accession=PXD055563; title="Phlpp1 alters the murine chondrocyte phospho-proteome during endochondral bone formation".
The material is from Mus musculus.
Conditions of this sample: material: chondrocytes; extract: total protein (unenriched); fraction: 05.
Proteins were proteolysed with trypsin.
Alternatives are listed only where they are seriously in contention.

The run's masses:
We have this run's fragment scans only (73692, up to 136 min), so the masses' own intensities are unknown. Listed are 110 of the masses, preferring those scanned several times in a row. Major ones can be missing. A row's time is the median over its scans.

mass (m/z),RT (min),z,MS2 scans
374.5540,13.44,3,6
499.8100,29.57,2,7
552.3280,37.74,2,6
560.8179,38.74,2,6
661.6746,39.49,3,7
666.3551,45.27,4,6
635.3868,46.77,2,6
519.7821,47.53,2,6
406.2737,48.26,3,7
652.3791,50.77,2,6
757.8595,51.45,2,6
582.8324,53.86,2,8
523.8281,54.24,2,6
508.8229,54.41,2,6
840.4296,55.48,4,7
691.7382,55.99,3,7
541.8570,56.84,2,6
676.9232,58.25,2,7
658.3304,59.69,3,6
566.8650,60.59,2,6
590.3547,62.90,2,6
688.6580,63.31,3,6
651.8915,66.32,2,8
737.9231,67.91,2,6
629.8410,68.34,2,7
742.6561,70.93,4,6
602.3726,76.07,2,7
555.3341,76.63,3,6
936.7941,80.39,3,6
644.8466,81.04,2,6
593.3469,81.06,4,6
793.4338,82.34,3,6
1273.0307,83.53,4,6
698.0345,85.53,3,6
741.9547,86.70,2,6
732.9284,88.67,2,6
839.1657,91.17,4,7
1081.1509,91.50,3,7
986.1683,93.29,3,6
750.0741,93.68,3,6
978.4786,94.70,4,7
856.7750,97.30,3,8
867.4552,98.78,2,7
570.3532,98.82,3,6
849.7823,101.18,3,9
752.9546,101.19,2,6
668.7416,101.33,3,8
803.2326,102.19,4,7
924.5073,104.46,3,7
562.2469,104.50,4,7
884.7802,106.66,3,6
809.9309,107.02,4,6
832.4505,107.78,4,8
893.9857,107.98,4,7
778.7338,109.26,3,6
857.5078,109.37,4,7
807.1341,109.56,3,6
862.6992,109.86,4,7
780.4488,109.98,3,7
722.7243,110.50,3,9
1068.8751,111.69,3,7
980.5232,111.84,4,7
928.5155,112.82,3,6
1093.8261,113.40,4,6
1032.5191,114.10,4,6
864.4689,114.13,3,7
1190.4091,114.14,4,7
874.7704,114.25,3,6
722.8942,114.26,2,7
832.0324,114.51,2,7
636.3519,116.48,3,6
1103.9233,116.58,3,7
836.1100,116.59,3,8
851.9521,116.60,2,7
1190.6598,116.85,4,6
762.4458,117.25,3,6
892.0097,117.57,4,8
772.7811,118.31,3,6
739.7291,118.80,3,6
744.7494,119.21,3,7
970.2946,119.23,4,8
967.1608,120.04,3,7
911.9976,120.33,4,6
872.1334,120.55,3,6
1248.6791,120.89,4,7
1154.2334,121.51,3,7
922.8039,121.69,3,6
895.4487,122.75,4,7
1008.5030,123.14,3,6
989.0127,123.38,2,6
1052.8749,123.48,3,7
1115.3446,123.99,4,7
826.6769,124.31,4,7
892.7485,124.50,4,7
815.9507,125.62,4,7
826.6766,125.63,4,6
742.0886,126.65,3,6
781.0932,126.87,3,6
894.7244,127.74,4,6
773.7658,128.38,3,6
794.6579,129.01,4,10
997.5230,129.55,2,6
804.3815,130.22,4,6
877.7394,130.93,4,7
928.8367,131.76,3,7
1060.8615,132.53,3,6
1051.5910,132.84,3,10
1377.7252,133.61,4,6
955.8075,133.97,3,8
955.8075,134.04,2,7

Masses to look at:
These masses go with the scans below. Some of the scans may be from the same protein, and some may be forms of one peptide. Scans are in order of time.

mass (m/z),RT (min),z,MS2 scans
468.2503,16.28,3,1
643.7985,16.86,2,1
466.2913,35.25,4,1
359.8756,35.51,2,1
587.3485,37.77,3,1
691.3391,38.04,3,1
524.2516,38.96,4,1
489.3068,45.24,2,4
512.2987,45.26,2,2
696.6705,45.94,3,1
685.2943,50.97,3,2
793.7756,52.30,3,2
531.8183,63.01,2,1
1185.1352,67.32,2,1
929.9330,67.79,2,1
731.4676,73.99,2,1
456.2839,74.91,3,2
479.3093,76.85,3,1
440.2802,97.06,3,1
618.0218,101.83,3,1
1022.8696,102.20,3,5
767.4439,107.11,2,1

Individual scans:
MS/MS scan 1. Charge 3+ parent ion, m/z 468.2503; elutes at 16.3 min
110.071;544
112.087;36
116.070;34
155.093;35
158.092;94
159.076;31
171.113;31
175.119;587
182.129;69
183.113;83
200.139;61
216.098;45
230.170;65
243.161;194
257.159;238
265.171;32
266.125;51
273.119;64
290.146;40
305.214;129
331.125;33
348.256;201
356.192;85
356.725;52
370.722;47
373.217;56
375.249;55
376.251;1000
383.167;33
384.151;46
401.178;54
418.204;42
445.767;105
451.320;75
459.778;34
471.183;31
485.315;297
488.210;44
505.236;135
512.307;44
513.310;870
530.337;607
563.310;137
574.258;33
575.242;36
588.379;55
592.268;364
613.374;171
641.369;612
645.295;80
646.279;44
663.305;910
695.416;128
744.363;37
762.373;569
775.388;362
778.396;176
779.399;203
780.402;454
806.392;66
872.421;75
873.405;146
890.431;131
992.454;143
Putative peptide: [TMTpro]-AHQVASSQDR (99%)
Peak assignments:
mz,ion
175.119,y(1)
290.146,y(2)
418.204,y(3)
505.236,y(4)
592.268,y(5)
663.305,y(6)
762.373,y(7)
890.431,y(8)
376.251,b(1)
513.310,b(2)
257.159,b(2) 2+
641.369,b(3)
370.722,b(4) 2+
158.092,y(1)-NH3
273.119,y(2)-NH3
401.178,y(3)-NH3
488.210,y(4)-NH3
574.258,y(5)-H2O
575.242,y(5)-NH3
645.295,y(6)-H2O
646.279,y(6)-NH3
744.363,y(7)-H2O
872.421,y(8)-H2O
873.405,y(8)-NH3
348.256,a(1)
485.315,a(2)
613.374,a(3)
159.076,internal AS
171.113,internal VA
216.098,internal SQ
266.125,internal HQ
331.125,internal SQD
110.071,imm(H)
112.087,imm(R-NH3)
305.214,cleaved tag

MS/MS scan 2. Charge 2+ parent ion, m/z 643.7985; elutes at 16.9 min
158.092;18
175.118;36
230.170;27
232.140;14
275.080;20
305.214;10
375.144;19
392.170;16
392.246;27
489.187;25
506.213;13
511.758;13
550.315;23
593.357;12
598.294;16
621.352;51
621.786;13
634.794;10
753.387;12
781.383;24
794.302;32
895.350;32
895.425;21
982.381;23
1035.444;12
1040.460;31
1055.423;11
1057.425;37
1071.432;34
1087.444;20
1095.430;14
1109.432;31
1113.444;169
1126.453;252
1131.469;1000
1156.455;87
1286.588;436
Putative peptide: [TMTpro]-STGAC[Carbamidomethyl]NC[Carbamidomethyl]GR (90%)
Peak assignments:
mz,ion
175.118,y(1)
232.140,y(2)
392.170,y(3)
506.213,y(4)
794.302,y(7)
895.350,y(8)
392.246,b(1)
550.315,b(3)
621.352,b(4)
781.383,b(5)
895.425,b(6)
158.092,y(1)-NH3
375.144,y(3)-NH3
489.187,y(4)-NH3
593.357,a(4)
753.387,a(5)
634.794,p-H2O 2+
1286.588,p
305.214,cleaved tag

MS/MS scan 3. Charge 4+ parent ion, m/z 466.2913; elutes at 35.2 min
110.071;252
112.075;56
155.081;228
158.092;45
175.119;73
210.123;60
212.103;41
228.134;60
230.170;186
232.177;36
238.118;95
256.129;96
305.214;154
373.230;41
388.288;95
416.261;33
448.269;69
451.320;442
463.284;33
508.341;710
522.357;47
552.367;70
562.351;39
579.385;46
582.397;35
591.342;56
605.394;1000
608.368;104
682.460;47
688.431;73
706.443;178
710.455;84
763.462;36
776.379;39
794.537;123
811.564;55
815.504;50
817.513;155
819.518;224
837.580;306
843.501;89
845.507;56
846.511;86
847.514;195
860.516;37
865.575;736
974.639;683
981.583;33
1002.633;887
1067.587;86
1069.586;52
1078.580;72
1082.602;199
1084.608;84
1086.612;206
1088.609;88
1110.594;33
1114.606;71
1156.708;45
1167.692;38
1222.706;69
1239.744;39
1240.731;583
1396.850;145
Putative peptide: [TMTpro]-K[TMTpro]GAHPGTPGK[TMTpro] (99%)
Peak assignments:
mz,ion
451.320,y(1)
508.341,y(2)
605.394,y(3)
706.443,y(4)
763.462,y(5)
860.516,y(6)
794.537,b(2)
865.575,b(3)
1002.633,b(4)
1156.708,b(6)
688.431,y(4)-H2O
373.230,y(5)-H2O 2+
1239.744,b(7)-H2O
1240.731,b(7)-NH3
837.580,a(3)
974.639,a(4)
155.081,internal PG
238.118,internal PGT-H2O
256.129,internal PGT
110.071,imm(H)
305.214,cleaved tag

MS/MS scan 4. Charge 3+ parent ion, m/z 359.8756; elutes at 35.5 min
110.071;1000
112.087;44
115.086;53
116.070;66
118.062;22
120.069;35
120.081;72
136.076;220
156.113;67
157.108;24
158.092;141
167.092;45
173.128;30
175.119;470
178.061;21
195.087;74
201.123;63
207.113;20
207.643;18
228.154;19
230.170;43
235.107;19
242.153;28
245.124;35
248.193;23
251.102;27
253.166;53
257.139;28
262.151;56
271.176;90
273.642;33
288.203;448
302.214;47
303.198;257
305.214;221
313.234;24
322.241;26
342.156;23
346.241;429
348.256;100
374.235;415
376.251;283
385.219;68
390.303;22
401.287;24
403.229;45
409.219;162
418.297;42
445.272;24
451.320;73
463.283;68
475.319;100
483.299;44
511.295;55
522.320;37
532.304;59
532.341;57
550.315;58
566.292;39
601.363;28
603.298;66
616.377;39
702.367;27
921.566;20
Putative peptide: [TMTpro]-AVGHFSR (99%)
Peak assignments:
mz,ion
175.119,y(1)
262.151,y(2)
409.219,y(3)
273.642,y(4) 2+
603.298,y(5)
702.367,y(6)
376.251,b(1)
475.319,b(2)
532.341,b(3)
157.108,y(1)-H2O
158.092,y(1)-NH3
245.124,y(2)-NH3
348.256,a(1)
167.092,internal GH-CO
195.087,internal GH
207.113,internal FS-CO
235.107,internal FS
342.156,internal GHF
110.071,imm(H)
112.087,imm(R-NH3)
120.081,imm(F)
305.214,cleaved tag

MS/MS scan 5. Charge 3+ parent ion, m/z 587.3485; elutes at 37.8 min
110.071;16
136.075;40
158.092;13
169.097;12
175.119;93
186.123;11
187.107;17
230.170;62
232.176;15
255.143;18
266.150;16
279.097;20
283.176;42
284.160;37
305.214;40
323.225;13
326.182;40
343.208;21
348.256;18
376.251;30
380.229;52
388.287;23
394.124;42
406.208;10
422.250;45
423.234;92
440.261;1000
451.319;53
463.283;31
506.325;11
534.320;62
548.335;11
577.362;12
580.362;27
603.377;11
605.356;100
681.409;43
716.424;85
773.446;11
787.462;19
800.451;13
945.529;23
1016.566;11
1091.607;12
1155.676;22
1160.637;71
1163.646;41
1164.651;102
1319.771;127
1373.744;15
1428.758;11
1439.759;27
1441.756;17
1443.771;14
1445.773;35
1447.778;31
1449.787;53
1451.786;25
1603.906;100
Putative peptide: [TMTpro]-ASAAPAK[TMTpro]DPPAR (99%)
Peak assignments:
mz,ion
175.119,y(1)
343.208,y(3)
440.261,y(4)
1155.676,y(8)
376.251,b(1)
463.283,b(2)
534.320,b(3)
605.356,b(4)
773.446,b(6)
603.377,b(7) 2+
158.092,y(1)-NH3
326.182,y(3)-NH3
422.250,y(4)-H2O
423.234,y(4)-NH3
348.256,a(1)
506.325,a(3)
577.362,a(4)
169.097,internal AP
266.150,internal PPA
548.335,internal K[TMTpro]D
716.424,internal PAK[TMTpro]D
305.214,cleaved tag

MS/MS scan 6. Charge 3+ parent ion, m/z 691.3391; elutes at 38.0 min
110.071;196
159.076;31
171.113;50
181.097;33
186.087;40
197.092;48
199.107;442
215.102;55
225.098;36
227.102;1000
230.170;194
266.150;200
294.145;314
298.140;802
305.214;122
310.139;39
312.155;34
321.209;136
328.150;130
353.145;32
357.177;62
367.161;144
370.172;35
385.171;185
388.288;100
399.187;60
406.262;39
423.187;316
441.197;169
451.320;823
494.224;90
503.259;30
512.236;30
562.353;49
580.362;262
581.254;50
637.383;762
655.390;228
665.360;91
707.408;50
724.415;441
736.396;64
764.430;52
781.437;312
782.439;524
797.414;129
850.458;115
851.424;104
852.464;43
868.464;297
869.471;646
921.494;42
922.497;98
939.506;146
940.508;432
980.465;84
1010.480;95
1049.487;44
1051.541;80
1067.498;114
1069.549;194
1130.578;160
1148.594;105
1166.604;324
Putative peptide: [TMTpro]-TC[Carbamidomethyl]VADESHAGC[Carbamidomethyl]EK[TMTpro] (98%)
Peak assignments:
mz,ion
451.320,y(1)
580.362,y(2)
797.414,y(4)
503.259,y(6) 2+
406.262,b(1)
665.360,b(3)
736.396,b(4)
851.424,b(5)
980.465,b(6)
1067.498,b(7)
562.353,y(2)-H2O
1049.487,b(7)-H2O
110.071,imm(H)
305.214,cleaved tag

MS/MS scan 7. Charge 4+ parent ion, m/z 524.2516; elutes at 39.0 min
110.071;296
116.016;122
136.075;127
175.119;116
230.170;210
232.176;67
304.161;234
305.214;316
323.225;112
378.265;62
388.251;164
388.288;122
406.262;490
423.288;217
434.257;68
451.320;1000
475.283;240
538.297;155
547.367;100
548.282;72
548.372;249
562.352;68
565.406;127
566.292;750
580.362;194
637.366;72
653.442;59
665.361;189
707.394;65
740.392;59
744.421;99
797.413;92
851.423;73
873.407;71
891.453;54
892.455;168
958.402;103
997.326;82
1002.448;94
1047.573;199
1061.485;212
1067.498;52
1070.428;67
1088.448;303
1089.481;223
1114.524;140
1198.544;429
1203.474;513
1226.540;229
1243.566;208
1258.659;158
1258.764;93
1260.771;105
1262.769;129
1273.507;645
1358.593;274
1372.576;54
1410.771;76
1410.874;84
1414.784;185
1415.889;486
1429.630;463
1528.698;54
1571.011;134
Against scan 6, this peptide measures about 21.98 Da heavier. Shared peaks include that scan's b(1), b(3), b(5), y(1), y(2) and y(4). Moved by the same mass: that scan's b(6) to 1002.448, b(7) to 1089.481.
Putative peptide: [TMTpro]-TC[Carbamidomethyl]VADESHAGC[Carbamidomethyl]EK[TMTpro] and a sodium ion in place of a proton (+21.982 Da), position not fixed by the fragments (90%)
Peak assignments:
mz,ion
451.320,y(1)
580.362,y(2)
740.392,y(3)
797.413,y(4)
1243.566,y(8)
1358.593,y(9)
1429.630,y(10)
1528.698,y(11)
406.262,b(1)
566.292,b(2)
665.361,b(3)
851.423,b(5)
1002.448,b(6)
1089.481,b(7)
1226.540,b(8)
562.352,y(2)-H2O
548.282,b(2)-H2O
378.265,a(1)
538.297,a(2)
637.366,a(3)
1061.485,a(7)
1198.544,a(8)
110.071,imm(H)
305.214,cleaved tag

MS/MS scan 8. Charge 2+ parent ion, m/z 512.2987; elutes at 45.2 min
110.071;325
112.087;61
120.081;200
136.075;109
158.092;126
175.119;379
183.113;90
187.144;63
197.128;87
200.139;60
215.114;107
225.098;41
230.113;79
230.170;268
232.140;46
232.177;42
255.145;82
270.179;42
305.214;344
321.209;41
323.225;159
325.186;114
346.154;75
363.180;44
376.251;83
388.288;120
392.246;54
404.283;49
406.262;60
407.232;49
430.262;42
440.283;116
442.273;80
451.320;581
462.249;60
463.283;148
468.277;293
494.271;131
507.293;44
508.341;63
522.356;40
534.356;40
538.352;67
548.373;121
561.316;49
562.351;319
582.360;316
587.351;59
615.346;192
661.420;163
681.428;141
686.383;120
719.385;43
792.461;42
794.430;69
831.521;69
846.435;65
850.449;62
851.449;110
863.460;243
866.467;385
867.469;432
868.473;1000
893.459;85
Putative peptide: [TMTpro]-SAVVMGR (99%)
Peak assignments:
mz,ion
175.119,y(1)
232.140,y(2)
363.180,y(3)
462.249,y(4)
561.316,y(5)
392.246,b(1)
463.283,b(2)
562.351,b(3)
661.420,b(4)
792.461,b(5)
158.092,y(1)-NH3
215.114,y(2)-NH3
346.154,y(3)-NH3
534.356,a(3)
112.087,imm(R-NH3)
305.214,cleaved tag

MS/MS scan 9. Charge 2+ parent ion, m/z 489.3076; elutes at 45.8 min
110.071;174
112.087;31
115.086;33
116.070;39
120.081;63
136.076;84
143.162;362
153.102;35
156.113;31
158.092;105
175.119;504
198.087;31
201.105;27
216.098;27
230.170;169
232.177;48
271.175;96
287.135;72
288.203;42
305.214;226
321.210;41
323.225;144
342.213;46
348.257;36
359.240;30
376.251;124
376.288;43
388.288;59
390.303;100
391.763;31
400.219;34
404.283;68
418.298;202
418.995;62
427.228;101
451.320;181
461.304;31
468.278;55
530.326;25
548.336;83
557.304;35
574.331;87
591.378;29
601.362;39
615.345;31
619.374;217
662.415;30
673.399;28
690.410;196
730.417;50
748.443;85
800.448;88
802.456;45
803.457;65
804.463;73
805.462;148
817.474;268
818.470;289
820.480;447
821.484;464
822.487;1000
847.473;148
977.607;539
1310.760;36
Putative peptide: [TMTpro]-VGSAALR (99%)
Peak assignments:
mz,ion
175.119,y(1)
288.203,y(2)
359.240,y(3)
574.331,y(6)
404.283,b(1)
461.304,b(2)
548.336,b(3)
619.374,b(4)
690.410,b(5)
158.092,y(1)-NH3
271.175,y(2)-NH3
342.213,y(3)-NH3
557.304,y(6)-NH3
530.326,b(3)-H2O
601.362,b(4)-H2O
376.288,a(1)
591.378,a(4)
662.415,a(5)
977.607,p
198.087,internal GSA-H2O
216.098,internal GSA
287.135,internal GSAA
112.087,imm(R-NH3)
305.214,cleaved tag

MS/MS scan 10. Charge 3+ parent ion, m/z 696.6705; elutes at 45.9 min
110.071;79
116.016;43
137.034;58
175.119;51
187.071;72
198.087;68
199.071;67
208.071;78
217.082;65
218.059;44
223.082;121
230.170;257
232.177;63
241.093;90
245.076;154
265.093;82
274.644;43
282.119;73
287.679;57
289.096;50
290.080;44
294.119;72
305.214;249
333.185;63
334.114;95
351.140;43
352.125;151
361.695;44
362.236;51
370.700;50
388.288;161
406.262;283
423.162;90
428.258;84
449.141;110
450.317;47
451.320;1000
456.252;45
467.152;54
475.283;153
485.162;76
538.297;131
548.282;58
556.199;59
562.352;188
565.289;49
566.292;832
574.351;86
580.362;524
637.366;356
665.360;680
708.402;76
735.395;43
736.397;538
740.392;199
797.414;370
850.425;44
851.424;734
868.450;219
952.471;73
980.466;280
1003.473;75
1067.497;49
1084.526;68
Against scan 6, the neutral mass is about 15.99 Da heavier. Recurring here: that scan's b(3), b(4), b(5), b(6), b(7), y(1), y(2) and y(4).
Putative peptide: [TMTpro]-TC[Carbamidomethyl]VADESH[Oxidation]AGC[Carbamidomethyl]EK[TMTpro] (90%)
Peak assignments:
mz,ion
451.320,y(1)
580.362,y(2)
740.392,y(3)
370.700,y(3) 2+
797.414,y(4)
868.450,y(5)
406.262,b(1)
566.292,b(2)
665.360,b(3)
736.397,b(4)
851.424,b(5)
980.466,b(6)
1067.497,b(7)
562.352,y(2)-H2O
361.695,y(3)-H2O 2+
548.282,b(2)-H2O
538.297,a(2)
637.366,a(3)
708.402,a(4)
952.471,a(6)
187.071,internal AD
199.071,internal ES-H2O
217.082,internal ES
218.059,internal GC[Carbamidomethyl]
223.082,internal SH[Oxidation]-H2O
241.093,internal SH[Oxidation]
245.076,internal DE
282.119,internal H[Oxidation]AG
289.096,internal AGC[Carbamidomethyl]
290.080,internal C[Carbamidomethyl]E
485.162,internal DESH[Oxidation]
110.071,imm(H)
305.214,cleaved tag

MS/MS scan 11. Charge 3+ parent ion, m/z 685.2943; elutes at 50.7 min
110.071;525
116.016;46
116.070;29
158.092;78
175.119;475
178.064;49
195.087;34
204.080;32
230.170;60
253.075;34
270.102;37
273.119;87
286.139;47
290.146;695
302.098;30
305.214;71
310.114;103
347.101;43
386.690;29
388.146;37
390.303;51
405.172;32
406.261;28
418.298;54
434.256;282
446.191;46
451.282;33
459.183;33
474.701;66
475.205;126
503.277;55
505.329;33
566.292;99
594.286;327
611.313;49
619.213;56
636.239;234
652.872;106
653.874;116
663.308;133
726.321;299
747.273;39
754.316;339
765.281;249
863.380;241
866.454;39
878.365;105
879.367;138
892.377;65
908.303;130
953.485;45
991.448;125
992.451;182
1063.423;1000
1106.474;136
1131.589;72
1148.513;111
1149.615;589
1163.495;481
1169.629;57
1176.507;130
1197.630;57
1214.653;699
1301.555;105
Putative peptide: [TMTpro]-EC[Carbamidomethyl]C[Carbamidomethyl]HGDLLEC[Carbamidomethyl]ADDR (99%)
Peak assignments:
mz,ion
175.119,y(1)
290.146,y(2)
405.172,y(3)
636.239,y(5)
765.281,y(6)
878.365,y(7)
991.448,y(8)
1106.474,y(9)
1163.495,y(10)
434.256,b(1)
594.286,b(2)
754.316,b(3)
446.191,b(4) 2+
474.701,b(5) 2+
1063.423,b(6)
1176.507,b(7)
158.092,y(1)-NH3
273.119,y(2)-NH3
388.146,y(3)-NH3
459.183,y(4)-NH3
619.213,y(5)-NH3
747.273,y(6)-H2O
406.261,a(1)
566.292,a(2)
726.321,a(3)
1148.513,a(7)
195.087,internal HG
286.139,internal GDL
302.098,internal ADD
310.114,internal HGD
347.101,internal C[Carbamidomethyl]AD
110.071,imm(H)
305.214,cleaved tag

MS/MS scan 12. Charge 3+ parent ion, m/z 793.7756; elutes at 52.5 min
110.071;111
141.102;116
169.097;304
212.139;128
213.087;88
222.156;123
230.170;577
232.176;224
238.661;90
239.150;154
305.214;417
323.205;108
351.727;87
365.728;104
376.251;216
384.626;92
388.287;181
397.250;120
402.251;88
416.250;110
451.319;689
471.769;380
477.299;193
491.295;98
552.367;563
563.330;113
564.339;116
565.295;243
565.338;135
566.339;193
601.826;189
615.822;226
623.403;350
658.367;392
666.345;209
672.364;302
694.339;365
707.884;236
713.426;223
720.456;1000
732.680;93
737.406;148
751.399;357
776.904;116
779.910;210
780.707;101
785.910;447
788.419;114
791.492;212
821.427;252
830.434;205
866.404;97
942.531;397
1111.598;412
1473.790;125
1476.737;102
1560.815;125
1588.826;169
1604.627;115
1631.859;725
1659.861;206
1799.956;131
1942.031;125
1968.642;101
Putative peptide: [TMTpro]-ATPRPDSNSLASSAPATK[TMTpro] (99%)
Peak assignments:
mz,ion
451.319,y(1)
552.367,y(2)
623.403,y(3)
720.456,y(4)
791.492,y(5)
776.904,y(13) 2+
376.251,b(1)
477.299,b(2)
365.728,b(4) 2+
942.531,b(6)
471.769,b(6) 2+
615.822,b(9) 2+
672.364,b(10) 2+
707.884,b(11) 2+
751.399,b(12) 2+
1588.826,b(13)
1659.861,b(14)
830.434,b(14) 2+
351.727,y(4)-H2O 2+
566.339,y(9)-H2O 2+
1631.859,y(14)-H2O
713.426,b(4)-NH3
785.910,b(13)-H2O 2+
821.427,b(14)-H2O 2+
141.102,internal AP-CO
169.097,internal AP
213.087,internal PD
305.214,cleaved tag

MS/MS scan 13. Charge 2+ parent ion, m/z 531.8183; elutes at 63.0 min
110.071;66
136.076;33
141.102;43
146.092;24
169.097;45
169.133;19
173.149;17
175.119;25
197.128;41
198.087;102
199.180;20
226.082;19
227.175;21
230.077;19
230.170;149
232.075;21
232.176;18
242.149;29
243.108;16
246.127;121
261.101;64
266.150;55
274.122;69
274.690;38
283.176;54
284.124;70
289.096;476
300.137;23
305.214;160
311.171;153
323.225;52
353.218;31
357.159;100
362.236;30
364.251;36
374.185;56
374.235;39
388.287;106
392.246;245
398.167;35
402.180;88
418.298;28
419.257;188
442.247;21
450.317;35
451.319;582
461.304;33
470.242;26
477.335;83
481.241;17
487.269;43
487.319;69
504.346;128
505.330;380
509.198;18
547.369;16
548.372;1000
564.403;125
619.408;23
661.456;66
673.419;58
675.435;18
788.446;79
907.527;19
Putative peptide: GAC[Carbamidomethyl]LLPK[TMTpro] (90%)
Peak assignments:
mz,ion
451.319,y(1)
548.372,y(2)
661.456,y(3)
289.096,b(3)
402.180,b(4)
261.101,a(3)
374.185,a(4)
305.214,cleaved tag

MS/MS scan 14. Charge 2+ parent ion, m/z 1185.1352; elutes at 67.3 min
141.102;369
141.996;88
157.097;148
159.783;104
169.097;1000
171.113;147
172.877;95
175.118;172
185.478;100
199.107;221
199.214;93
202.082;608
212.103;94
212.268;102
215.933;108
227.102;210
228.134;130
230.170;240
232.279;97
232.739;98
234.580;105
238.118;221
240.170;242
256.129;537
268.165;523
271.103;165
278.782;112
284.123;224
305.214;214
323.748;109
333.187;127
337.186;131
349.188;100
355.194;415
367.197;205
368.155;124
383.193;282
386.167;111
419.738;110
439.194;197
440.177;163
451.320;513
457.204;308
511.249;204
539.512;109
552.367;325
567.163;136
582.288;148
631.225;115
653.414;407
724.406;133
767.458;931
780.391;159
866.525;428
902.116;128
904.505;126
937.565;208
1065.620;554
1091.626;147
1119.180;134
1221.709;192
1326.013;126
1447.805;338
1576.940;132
Putative peptide: NSSPAVPAPTPEGVQAVNTTK[TMTpro] (99%)
Peak assignments:
mz,ion
451.320,y(1)
552.367,y(2)
653.414,y(3)
767.458,y(4)
866.525,y(5)
937.565,y(6)
1065.620,y(7)
1221.709,y(9)
1447.805,y(11)
724.406,y(11) 2+
202.082,b(2)
386.167,b(4)
457.204,b(5)
271.103,b(3)-H2O
368.155,b(4)-H2O
439.194,b(5)-H2O
440.177,b(5)-NH3
238.118,internal SPA-H2O
256.129,internal SPA
268.165,internal PAV
284.123,internal PEG
367.197,internal PAPT
383.193,internal PEGV
511.249,internal PEGVQ
582.288,internal PEGVQA
305.214,cleaved tag

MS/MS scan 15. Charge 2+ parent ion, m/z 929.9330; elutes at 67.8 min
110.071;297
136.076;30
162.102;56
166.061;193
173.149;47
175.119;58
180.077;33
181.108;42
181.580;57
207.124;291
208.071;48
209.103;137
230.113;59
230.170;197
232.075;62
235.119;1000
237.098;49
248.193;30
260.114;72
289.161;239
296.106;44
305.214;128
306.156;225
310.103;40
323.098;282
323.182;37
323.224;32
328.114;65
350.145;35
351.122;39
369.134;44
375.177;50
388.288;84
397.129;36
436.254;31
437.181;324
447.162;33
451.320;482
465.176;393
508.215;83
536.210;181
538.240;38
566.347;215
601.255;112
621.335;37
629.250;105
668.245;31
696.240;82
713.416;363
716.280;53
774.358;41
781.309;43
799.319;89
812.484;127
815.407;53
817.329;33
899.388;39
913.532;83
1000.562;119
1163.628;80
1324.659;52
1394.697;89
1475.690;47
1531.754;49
Putative peptide: DDPHAC[Carbamidomethyl]YSTVFDK[TMTpro] (99%)
Peak assignments:
mz,ion
451.320,y(1)
566.347,y(2)
713.416,y(3)
812.484,y(4)
913.532,y(5)
1000.562,y(6)
1163.628,y(7)
1394.697,y(9)
1531.754,y(10)
328.114,b(3)
465.176,b(4)
536.210,b(5)
696.240,b(6)
310.103,b(3)-H2O
447.162,b(4)-H2O
437.181,a(4)
508.215,a(5)
668.245,a(6)
306.156,internal PHA
350.145,internal DPH
369.134,internal HAC[Carbamidomethyl]
629.250,internal PHAC[Carbamidomethyl]Y
716.280,internal PHAC[Carbamidomethyl]YS
110.071,imm(H)
136.076,imm(Y)
305.214,cleaved tag

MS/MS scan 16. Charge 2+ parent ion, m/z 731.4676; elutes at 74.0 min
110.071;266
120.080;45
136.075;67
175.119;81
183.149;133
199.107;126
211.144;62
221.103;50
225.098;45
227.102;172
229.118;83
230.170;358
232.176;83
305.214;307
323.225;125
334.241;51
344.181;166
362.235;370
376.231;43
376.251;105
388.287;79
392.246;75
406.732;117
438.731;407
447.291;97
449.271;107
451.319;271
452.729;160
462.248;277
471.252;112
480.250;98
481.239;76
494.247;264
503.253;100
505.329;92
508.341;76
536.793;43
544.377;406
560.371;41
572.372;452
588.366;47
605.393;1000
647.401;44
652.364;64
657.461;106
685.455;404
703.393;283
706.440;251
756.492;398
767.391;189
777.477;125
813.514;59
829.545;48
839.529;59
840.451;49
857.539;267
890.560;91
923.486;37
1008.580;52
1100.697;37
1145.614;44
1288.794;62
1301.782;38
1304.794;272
Putative peptide: [TMTpro]-GPILATPGK[TMTpro] (99%)
Peak assignments:
mz,ion
451.319,y(1)
508.341,y(2)
605.393,y(3)
706.440,y(4)
777.477,y(5)
890.560,y(6)
1100.697,y(8)
362.235,b(1)
572.372,b(3)
685.455,b(4)
756.492,b(5)
857.539,b(6)
588.366,y(3)-NH3
839.529,b(6)-H2O
334.241,a(1)
544.377,a(3)
657.461,a(4)
829.545,a(6)
183.149,internal PI-CO
199.107,internal TP
211.144,internal PI
305.214,cleaved tag

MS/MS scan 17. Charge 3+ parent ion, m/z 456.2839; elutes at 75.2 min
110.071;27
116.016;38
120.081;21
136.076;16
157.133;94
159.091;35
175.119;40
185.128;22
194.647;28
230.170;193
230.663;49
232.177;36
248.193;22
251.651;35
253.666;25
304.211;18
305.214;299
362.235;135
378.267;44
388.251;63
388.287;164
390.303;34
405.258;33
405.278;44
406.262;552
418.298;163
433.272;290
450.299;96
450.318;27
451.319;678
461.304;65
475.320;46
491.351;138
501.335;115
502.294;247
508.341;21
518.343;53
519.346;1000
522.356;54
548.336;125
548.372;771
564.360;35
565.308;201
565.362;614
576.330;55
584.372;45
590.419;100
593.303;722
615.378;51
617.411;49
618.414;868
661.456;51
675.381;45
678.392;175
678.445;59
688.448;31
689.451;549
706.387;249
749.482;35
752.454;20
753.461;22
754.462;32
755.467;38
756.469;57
Relative to scan 13, this peptide measures about 304.21 Da heavier. Recurring here: scan 13's y(1), y(2) and y(3). Moved by the same mass: that scan's b(3) to 593.303, b(4) to 706.387.
Putative peptide: [TMTpro]-GAC[Carbamidomethyl]LLPK[TMTpro] (99%)
Peak assignments:
mz,ion
451.319,y(1)
548.372,y(2)
661.456,y(3)
362.235,b(1)
433.272,b(2)
593.303,b(3)
706.387,b(4)
405.278,a(2)
565.308,a(3)
678.392,a(4)
305.214,cleaved tag
Likely co-fragmented peptide: [TMTpro]-TIVAINK[TMTpro] (3+, m/z 456.30): b(2) 519.346, y(2) 565.362, b(3) 618.414, y(3) 678.445, b(4) 689.451, y(4) 749.482

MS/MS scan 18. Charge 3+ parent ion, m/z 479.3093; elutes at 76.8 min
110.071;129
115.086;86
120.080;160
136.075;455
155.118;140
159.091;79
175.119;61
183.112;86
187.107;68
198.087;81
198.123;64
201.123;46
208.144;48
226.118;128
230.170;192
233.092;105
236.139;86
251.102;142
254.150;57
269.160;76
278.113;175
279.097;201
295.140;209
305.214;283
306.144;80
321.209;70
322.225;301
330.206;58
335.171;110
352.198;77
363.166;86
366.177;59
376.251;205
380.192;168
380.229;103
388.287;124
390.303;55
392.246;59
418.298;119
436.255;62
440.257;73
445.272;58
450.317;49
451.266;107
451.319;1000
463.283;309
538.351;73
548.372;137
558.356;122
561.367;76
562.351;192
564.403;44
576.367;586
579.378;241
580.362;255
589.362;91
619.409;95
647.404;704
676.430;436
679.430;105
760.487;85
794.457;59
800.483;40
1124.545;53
Putative peptide: [TMTpro]-ASLALPQK[TMTpro] (99%)
Peak assignments:
mz,ion
451.319,y(1)
579.378,y(2)
676.430,y(3)
376.251,b(1)
463.283,b(2)
576.367,b(3)
647.404,b(4)
760.487,b(5)
561.367,y(2)-H2O
562.351,y(2)-NH3
330.206,y(3)-NH3 2+
445.272,b(2)-H2O
558.356,b(3)-H2O
548.372,a(3)
619.409,a(4)
183.112,internal SL-H2O
198.123,internal PQ-CO
201.123,internal SL
226.118,internal PQ
305.214,cleaved tag

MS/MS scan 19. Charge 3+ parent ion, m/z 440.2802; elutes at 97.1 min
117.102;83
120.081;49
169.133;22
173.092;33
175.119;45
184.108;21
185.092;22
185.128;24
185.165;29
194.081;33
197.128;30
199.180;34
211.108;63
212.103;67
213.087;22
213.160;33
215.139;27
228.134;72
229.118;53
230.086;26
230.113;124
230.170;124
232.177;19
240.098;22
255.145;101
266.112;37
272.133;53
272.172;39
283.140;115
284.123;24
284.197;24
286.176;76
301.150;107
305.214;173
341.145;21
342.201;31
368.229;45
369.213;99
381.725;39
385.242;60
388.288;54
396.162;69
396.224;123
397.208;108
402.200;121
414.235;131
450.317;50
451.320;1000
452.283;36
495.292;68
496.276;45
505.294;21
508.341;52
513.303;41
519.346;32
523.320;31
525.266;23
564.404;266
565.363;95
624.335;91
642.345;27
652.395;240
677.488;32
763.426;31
Putative peptide: QTALVELLK[TMTpro] (99%)
Peak assignments:
mz,ion
451.320,y(1)
564.404,y(2)
677.488,y(3)
230.113,b(2)
301.150,b(3)
414.235,b(4)
513.303,b(5)
642.345,b(6)
212.103,b(2)-H2O
213.087,b(2)-NH3
283.140,b(3)-H2O
284.123,b(3)-NH3
396.224,b(4)-H2O
397.208,b(4)-NH3
495.292,b(5)-H2O
496.276,b(5)-NH3
624.335,b(6)-H2O
173.092,internal TA
185.128,internal AL
185.165,internal LV-CO
211.108,internal VE-H2O
213.160,internal LV
229.118,internal VE
284.197,internal ALV
286.176,internal TAL
342.201,internal LVE
385.242,internal TALV
305.214,cleaved tag

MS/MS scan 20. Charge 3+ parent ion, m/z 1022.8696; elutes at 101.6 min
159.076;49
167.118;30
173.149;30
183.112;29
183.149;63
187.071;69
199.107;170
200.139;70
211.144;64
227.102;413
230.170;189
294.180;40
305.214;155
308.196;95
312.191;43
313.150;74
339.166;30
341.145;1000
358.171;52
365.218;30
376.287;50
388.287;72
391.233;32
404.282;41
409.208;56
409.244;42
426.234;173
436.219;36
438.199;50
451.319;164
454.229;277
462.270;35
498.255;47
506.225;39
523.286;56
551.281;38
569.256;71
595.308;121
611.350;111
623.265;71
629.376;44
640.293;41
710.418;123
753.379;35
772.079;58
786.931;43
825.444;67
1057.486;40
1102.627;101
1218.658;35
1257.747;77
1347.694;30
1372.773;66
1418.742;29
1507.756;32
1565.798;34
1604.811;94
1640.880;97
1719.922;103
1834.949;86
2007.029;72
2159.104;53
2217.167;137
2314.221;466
Putative peptide: DAIPENLPPLTADFAEDK[TMTpro]DVC[Carbamidomethyl]K[TMTpro] (99%)
Peak assignments:
mz,ion
451.319,y(1)
611.350,y(2)
710.418,y(3)
825.444,y(4)
1257.747,y(5)
629.376,y(5) 2+
1372.773,y(6)
786.931,y(8) 2+
1719.922,y(9)
1834.949,y(10)
2007.029,y(12)
2217.167,y(14)
2314.221,y(15)
187.071,b(2)
640.293,b(6)
753.379,b(7)
623.265,b(6)-NH3
159.076,a(2)
294.180,internal PLT-H2O
308.196,internal LPP
312.191,internal PLT
341.145,internal PEN
409.244,internal PPLT
454.229,internal IPEN
498.255,internal PLTAD
551.281,internal PENLP
595.308,internal PPLTAD
305.214,cleaved tag

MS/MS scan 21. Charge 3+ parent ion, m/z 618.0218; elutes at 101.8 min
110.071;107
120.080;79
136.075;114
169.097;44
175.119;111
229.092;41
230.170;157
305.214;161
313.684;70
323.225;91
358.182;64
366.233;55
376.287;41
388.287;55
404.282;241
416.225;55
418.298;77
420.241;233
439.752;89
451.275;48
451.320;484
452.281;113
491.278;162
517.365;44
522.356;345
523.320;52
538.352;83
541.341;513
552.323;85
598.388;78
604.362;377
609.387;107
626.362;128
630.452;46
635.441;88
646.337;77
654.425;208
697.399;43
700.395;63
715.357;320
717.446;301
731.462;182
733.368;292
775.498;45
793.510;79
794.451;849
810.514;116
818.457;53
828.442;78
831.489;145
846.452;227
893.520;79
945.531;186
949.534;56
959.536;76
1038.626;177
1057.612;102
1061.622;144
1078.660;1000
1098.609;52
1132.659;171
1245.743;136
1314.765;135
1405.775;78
Putative peptide: [TMTpro]-DPESLLVPAPLSGPR (99%)
Peak assignments:
mz,ion
175.119,y(1)
416.225,y(4)
626.362,y(6)
313.684,y(6) 2+
697.399,y(7)
794.451,y(8)
893.520,y(9)
420.241,b(1)
646.337,b(3)
733.368,b(4)
846.452,b(5)
959.536,b(6)
715.357,b(4)-H2O
828.442,b(5)-H2O
818.457,a(5)
305.214,cleaved tag
Likely co-fragmented peptide: [TMTpro]-ADLINNLGTIAK[TMTpro] (3+, m/z 617.71): y(1) 451.320, b(2) 491.278, y(2) 522.356, b(3) 604.362, y(3) 635.441, b(4) 717.446, y(5) 793.510, b(5) 831.489, b(6) 945.531

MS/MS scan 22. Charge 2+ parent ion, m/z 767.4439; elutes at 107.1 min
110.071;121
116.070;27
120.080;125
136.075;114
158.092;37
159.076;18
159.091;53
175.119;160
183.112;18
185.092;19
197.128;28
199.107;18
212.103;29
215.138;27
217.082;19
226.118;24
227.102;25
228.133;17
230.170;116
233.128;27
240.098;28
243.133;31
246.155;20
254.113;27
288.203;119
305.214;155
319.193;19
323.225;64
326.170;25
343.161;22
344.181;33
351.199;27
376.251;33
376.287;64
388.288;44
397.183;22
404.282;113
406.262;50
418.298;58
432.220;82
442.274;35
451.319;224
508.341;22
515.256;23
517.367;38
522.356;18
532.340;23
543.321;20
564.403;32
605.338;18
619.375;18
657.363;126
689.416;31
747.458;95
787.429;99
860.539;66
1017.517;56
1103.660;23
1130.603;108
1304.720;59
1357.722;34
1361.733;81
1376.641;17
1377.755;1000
Putative peptide: [TMTpro]-VLTELLEQER (99%)
Peak assignments:
mz,ion
175.119,y(1)
432.220,y(3)
787.429,y(6)
1017.517,y(8)
1130.603,y(9)
404.282,b(1)
517.367,b(2)
747.458,b(4)
860.539,b(5)
158.092,y(1)-NH3
376.287,a(1)
326.170,internal LTE-H2O
344.181,internal LTE
305.214,cleaved tag

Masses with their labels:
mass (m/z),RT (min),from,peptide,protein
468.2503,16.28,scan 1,[TMTpro]-AHQVASSQDR,Mettl13
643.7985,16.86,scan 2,[TMTpro]-STGAC[Carbamidomethyl]NC[Carbamidomethyl]GR,Smg8
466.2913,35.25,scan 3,[TMTpro]-K[TMTpro]GAHPGTPGK[TMTpro],Tcof1
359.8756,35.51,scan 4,[TMTpro]-AVGHFSR,Mettl13
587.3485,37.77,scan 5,[TMTpro]-ASAAPAK[TMTpro]DPPAR,Tcof1
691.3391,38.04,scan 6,[TMTpro]-TC[Carbamidomethyl]VADESHAGC[Carbamidomethyl]EK[TMTpro],"ALB of Bos taurus, a contaminant"
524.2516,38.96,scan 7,"[TMTpro]-TC[Carbamidomethyl]VADESHAGC[Carbamidomethyl]EK[TMTpro] plus a sodium ion in place of a proton (+21.982 Da), site not determined","ALB of Bos taurus, a contaminant"
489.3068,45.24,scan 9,[TMTpro]-VGSAALR,Tcof1
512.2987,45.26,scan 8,[TMTpro]-SAVVMGR,Smg8
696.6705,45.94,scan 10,[TMTpro]-TC[Carbamidomethyl]VADESH[Oxidation]AGC[Carbamidomethyl]EK[TMTpro],"ALB of Bos taurus, a contaminant"
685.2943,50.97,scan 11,[TMTpro]-EC[Carbamidomethyl]C[Carbamidomethyl]HGDLLEC[Carbamidomethyl]ADDR,"ALB of Bos taurus, a contaminant"
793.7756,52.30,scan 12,[TMTpro]-ATPRPDSNSLASSAPATK[TMTpro],Tcof1
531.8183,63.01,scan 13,GAC[Carbamidomethyl]LLPK[TMTpro],"ALB of Bos taurus, a contaminant"
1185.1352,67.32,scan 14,NSSPAVPAPTPEGVQAVNTTK[TMTpro],Tcof1
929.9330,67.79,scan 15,DDPHAC[Carbamidomethyl]YSTVFDK[TMTpro],"ALB of Bos taurus, a contaminant"
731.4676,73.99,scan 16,[TMTpro]-GPILATPGK[TMTpro],Tcof1
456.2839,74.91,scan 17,[TMTpro]-GAC[Carbamidomethyl]LLPK[TMTpro],"ALB of Bos taurus, a contaminant"
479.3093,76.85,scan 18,[TMTpro]-ASLALPQK[TMTpro],Tcof1
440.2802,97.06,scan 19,QTALVELLK[TMTpro],"ALB of Bos taurus, a contaminant"
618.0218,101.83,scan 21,[TMTpro]-DPESLLVPAPLSGPR,Smg8
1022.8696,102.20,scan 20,DAIPENLPPLTADFAEDK[TMTpro]DVC[Carbamidomethyl]K[TMTpro],"ALB of Bos taurus, a contaminant"
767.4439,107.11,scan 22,[TMTpro]-VLTELLEQER,Tcof1

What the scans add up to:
- Scans 1 and 4: 2 peptides of eEF1A lysine and N-terminal methyltransferase (Mettl13, Q91YR5). These scans cover residues 170-176 and 183-192 of its 698 residues.
- Scans 2, 8 and 21: 3 peptides of Nonsense-mediated mRNA decay factor SMG8 (Smg8, Q8VE18). These scans cover residues 363-377, 607-615 and 829-835 of its 991 residues.
- Scans 3, 5, 9, 12, 14, 16, 18 and 22: 8 peptides of Treacle protein (Tcof1, O08784). These scans cover residues 223-234, 319-327, 469-475, 505-512, 797-806, 851-871, 1065-1082 and 1162-1171 of its 1320 residues.
- Scans 6, 7, 10, 11, 13, 15, 17, 19 and 20: 6 peptides of Albumin (ALB, P02769, Bos taurus), a common contaminant. These scans cover residues 76-88, 198-204, 267-280, 319-340, 387-399 and 549-557 of its 607 residues.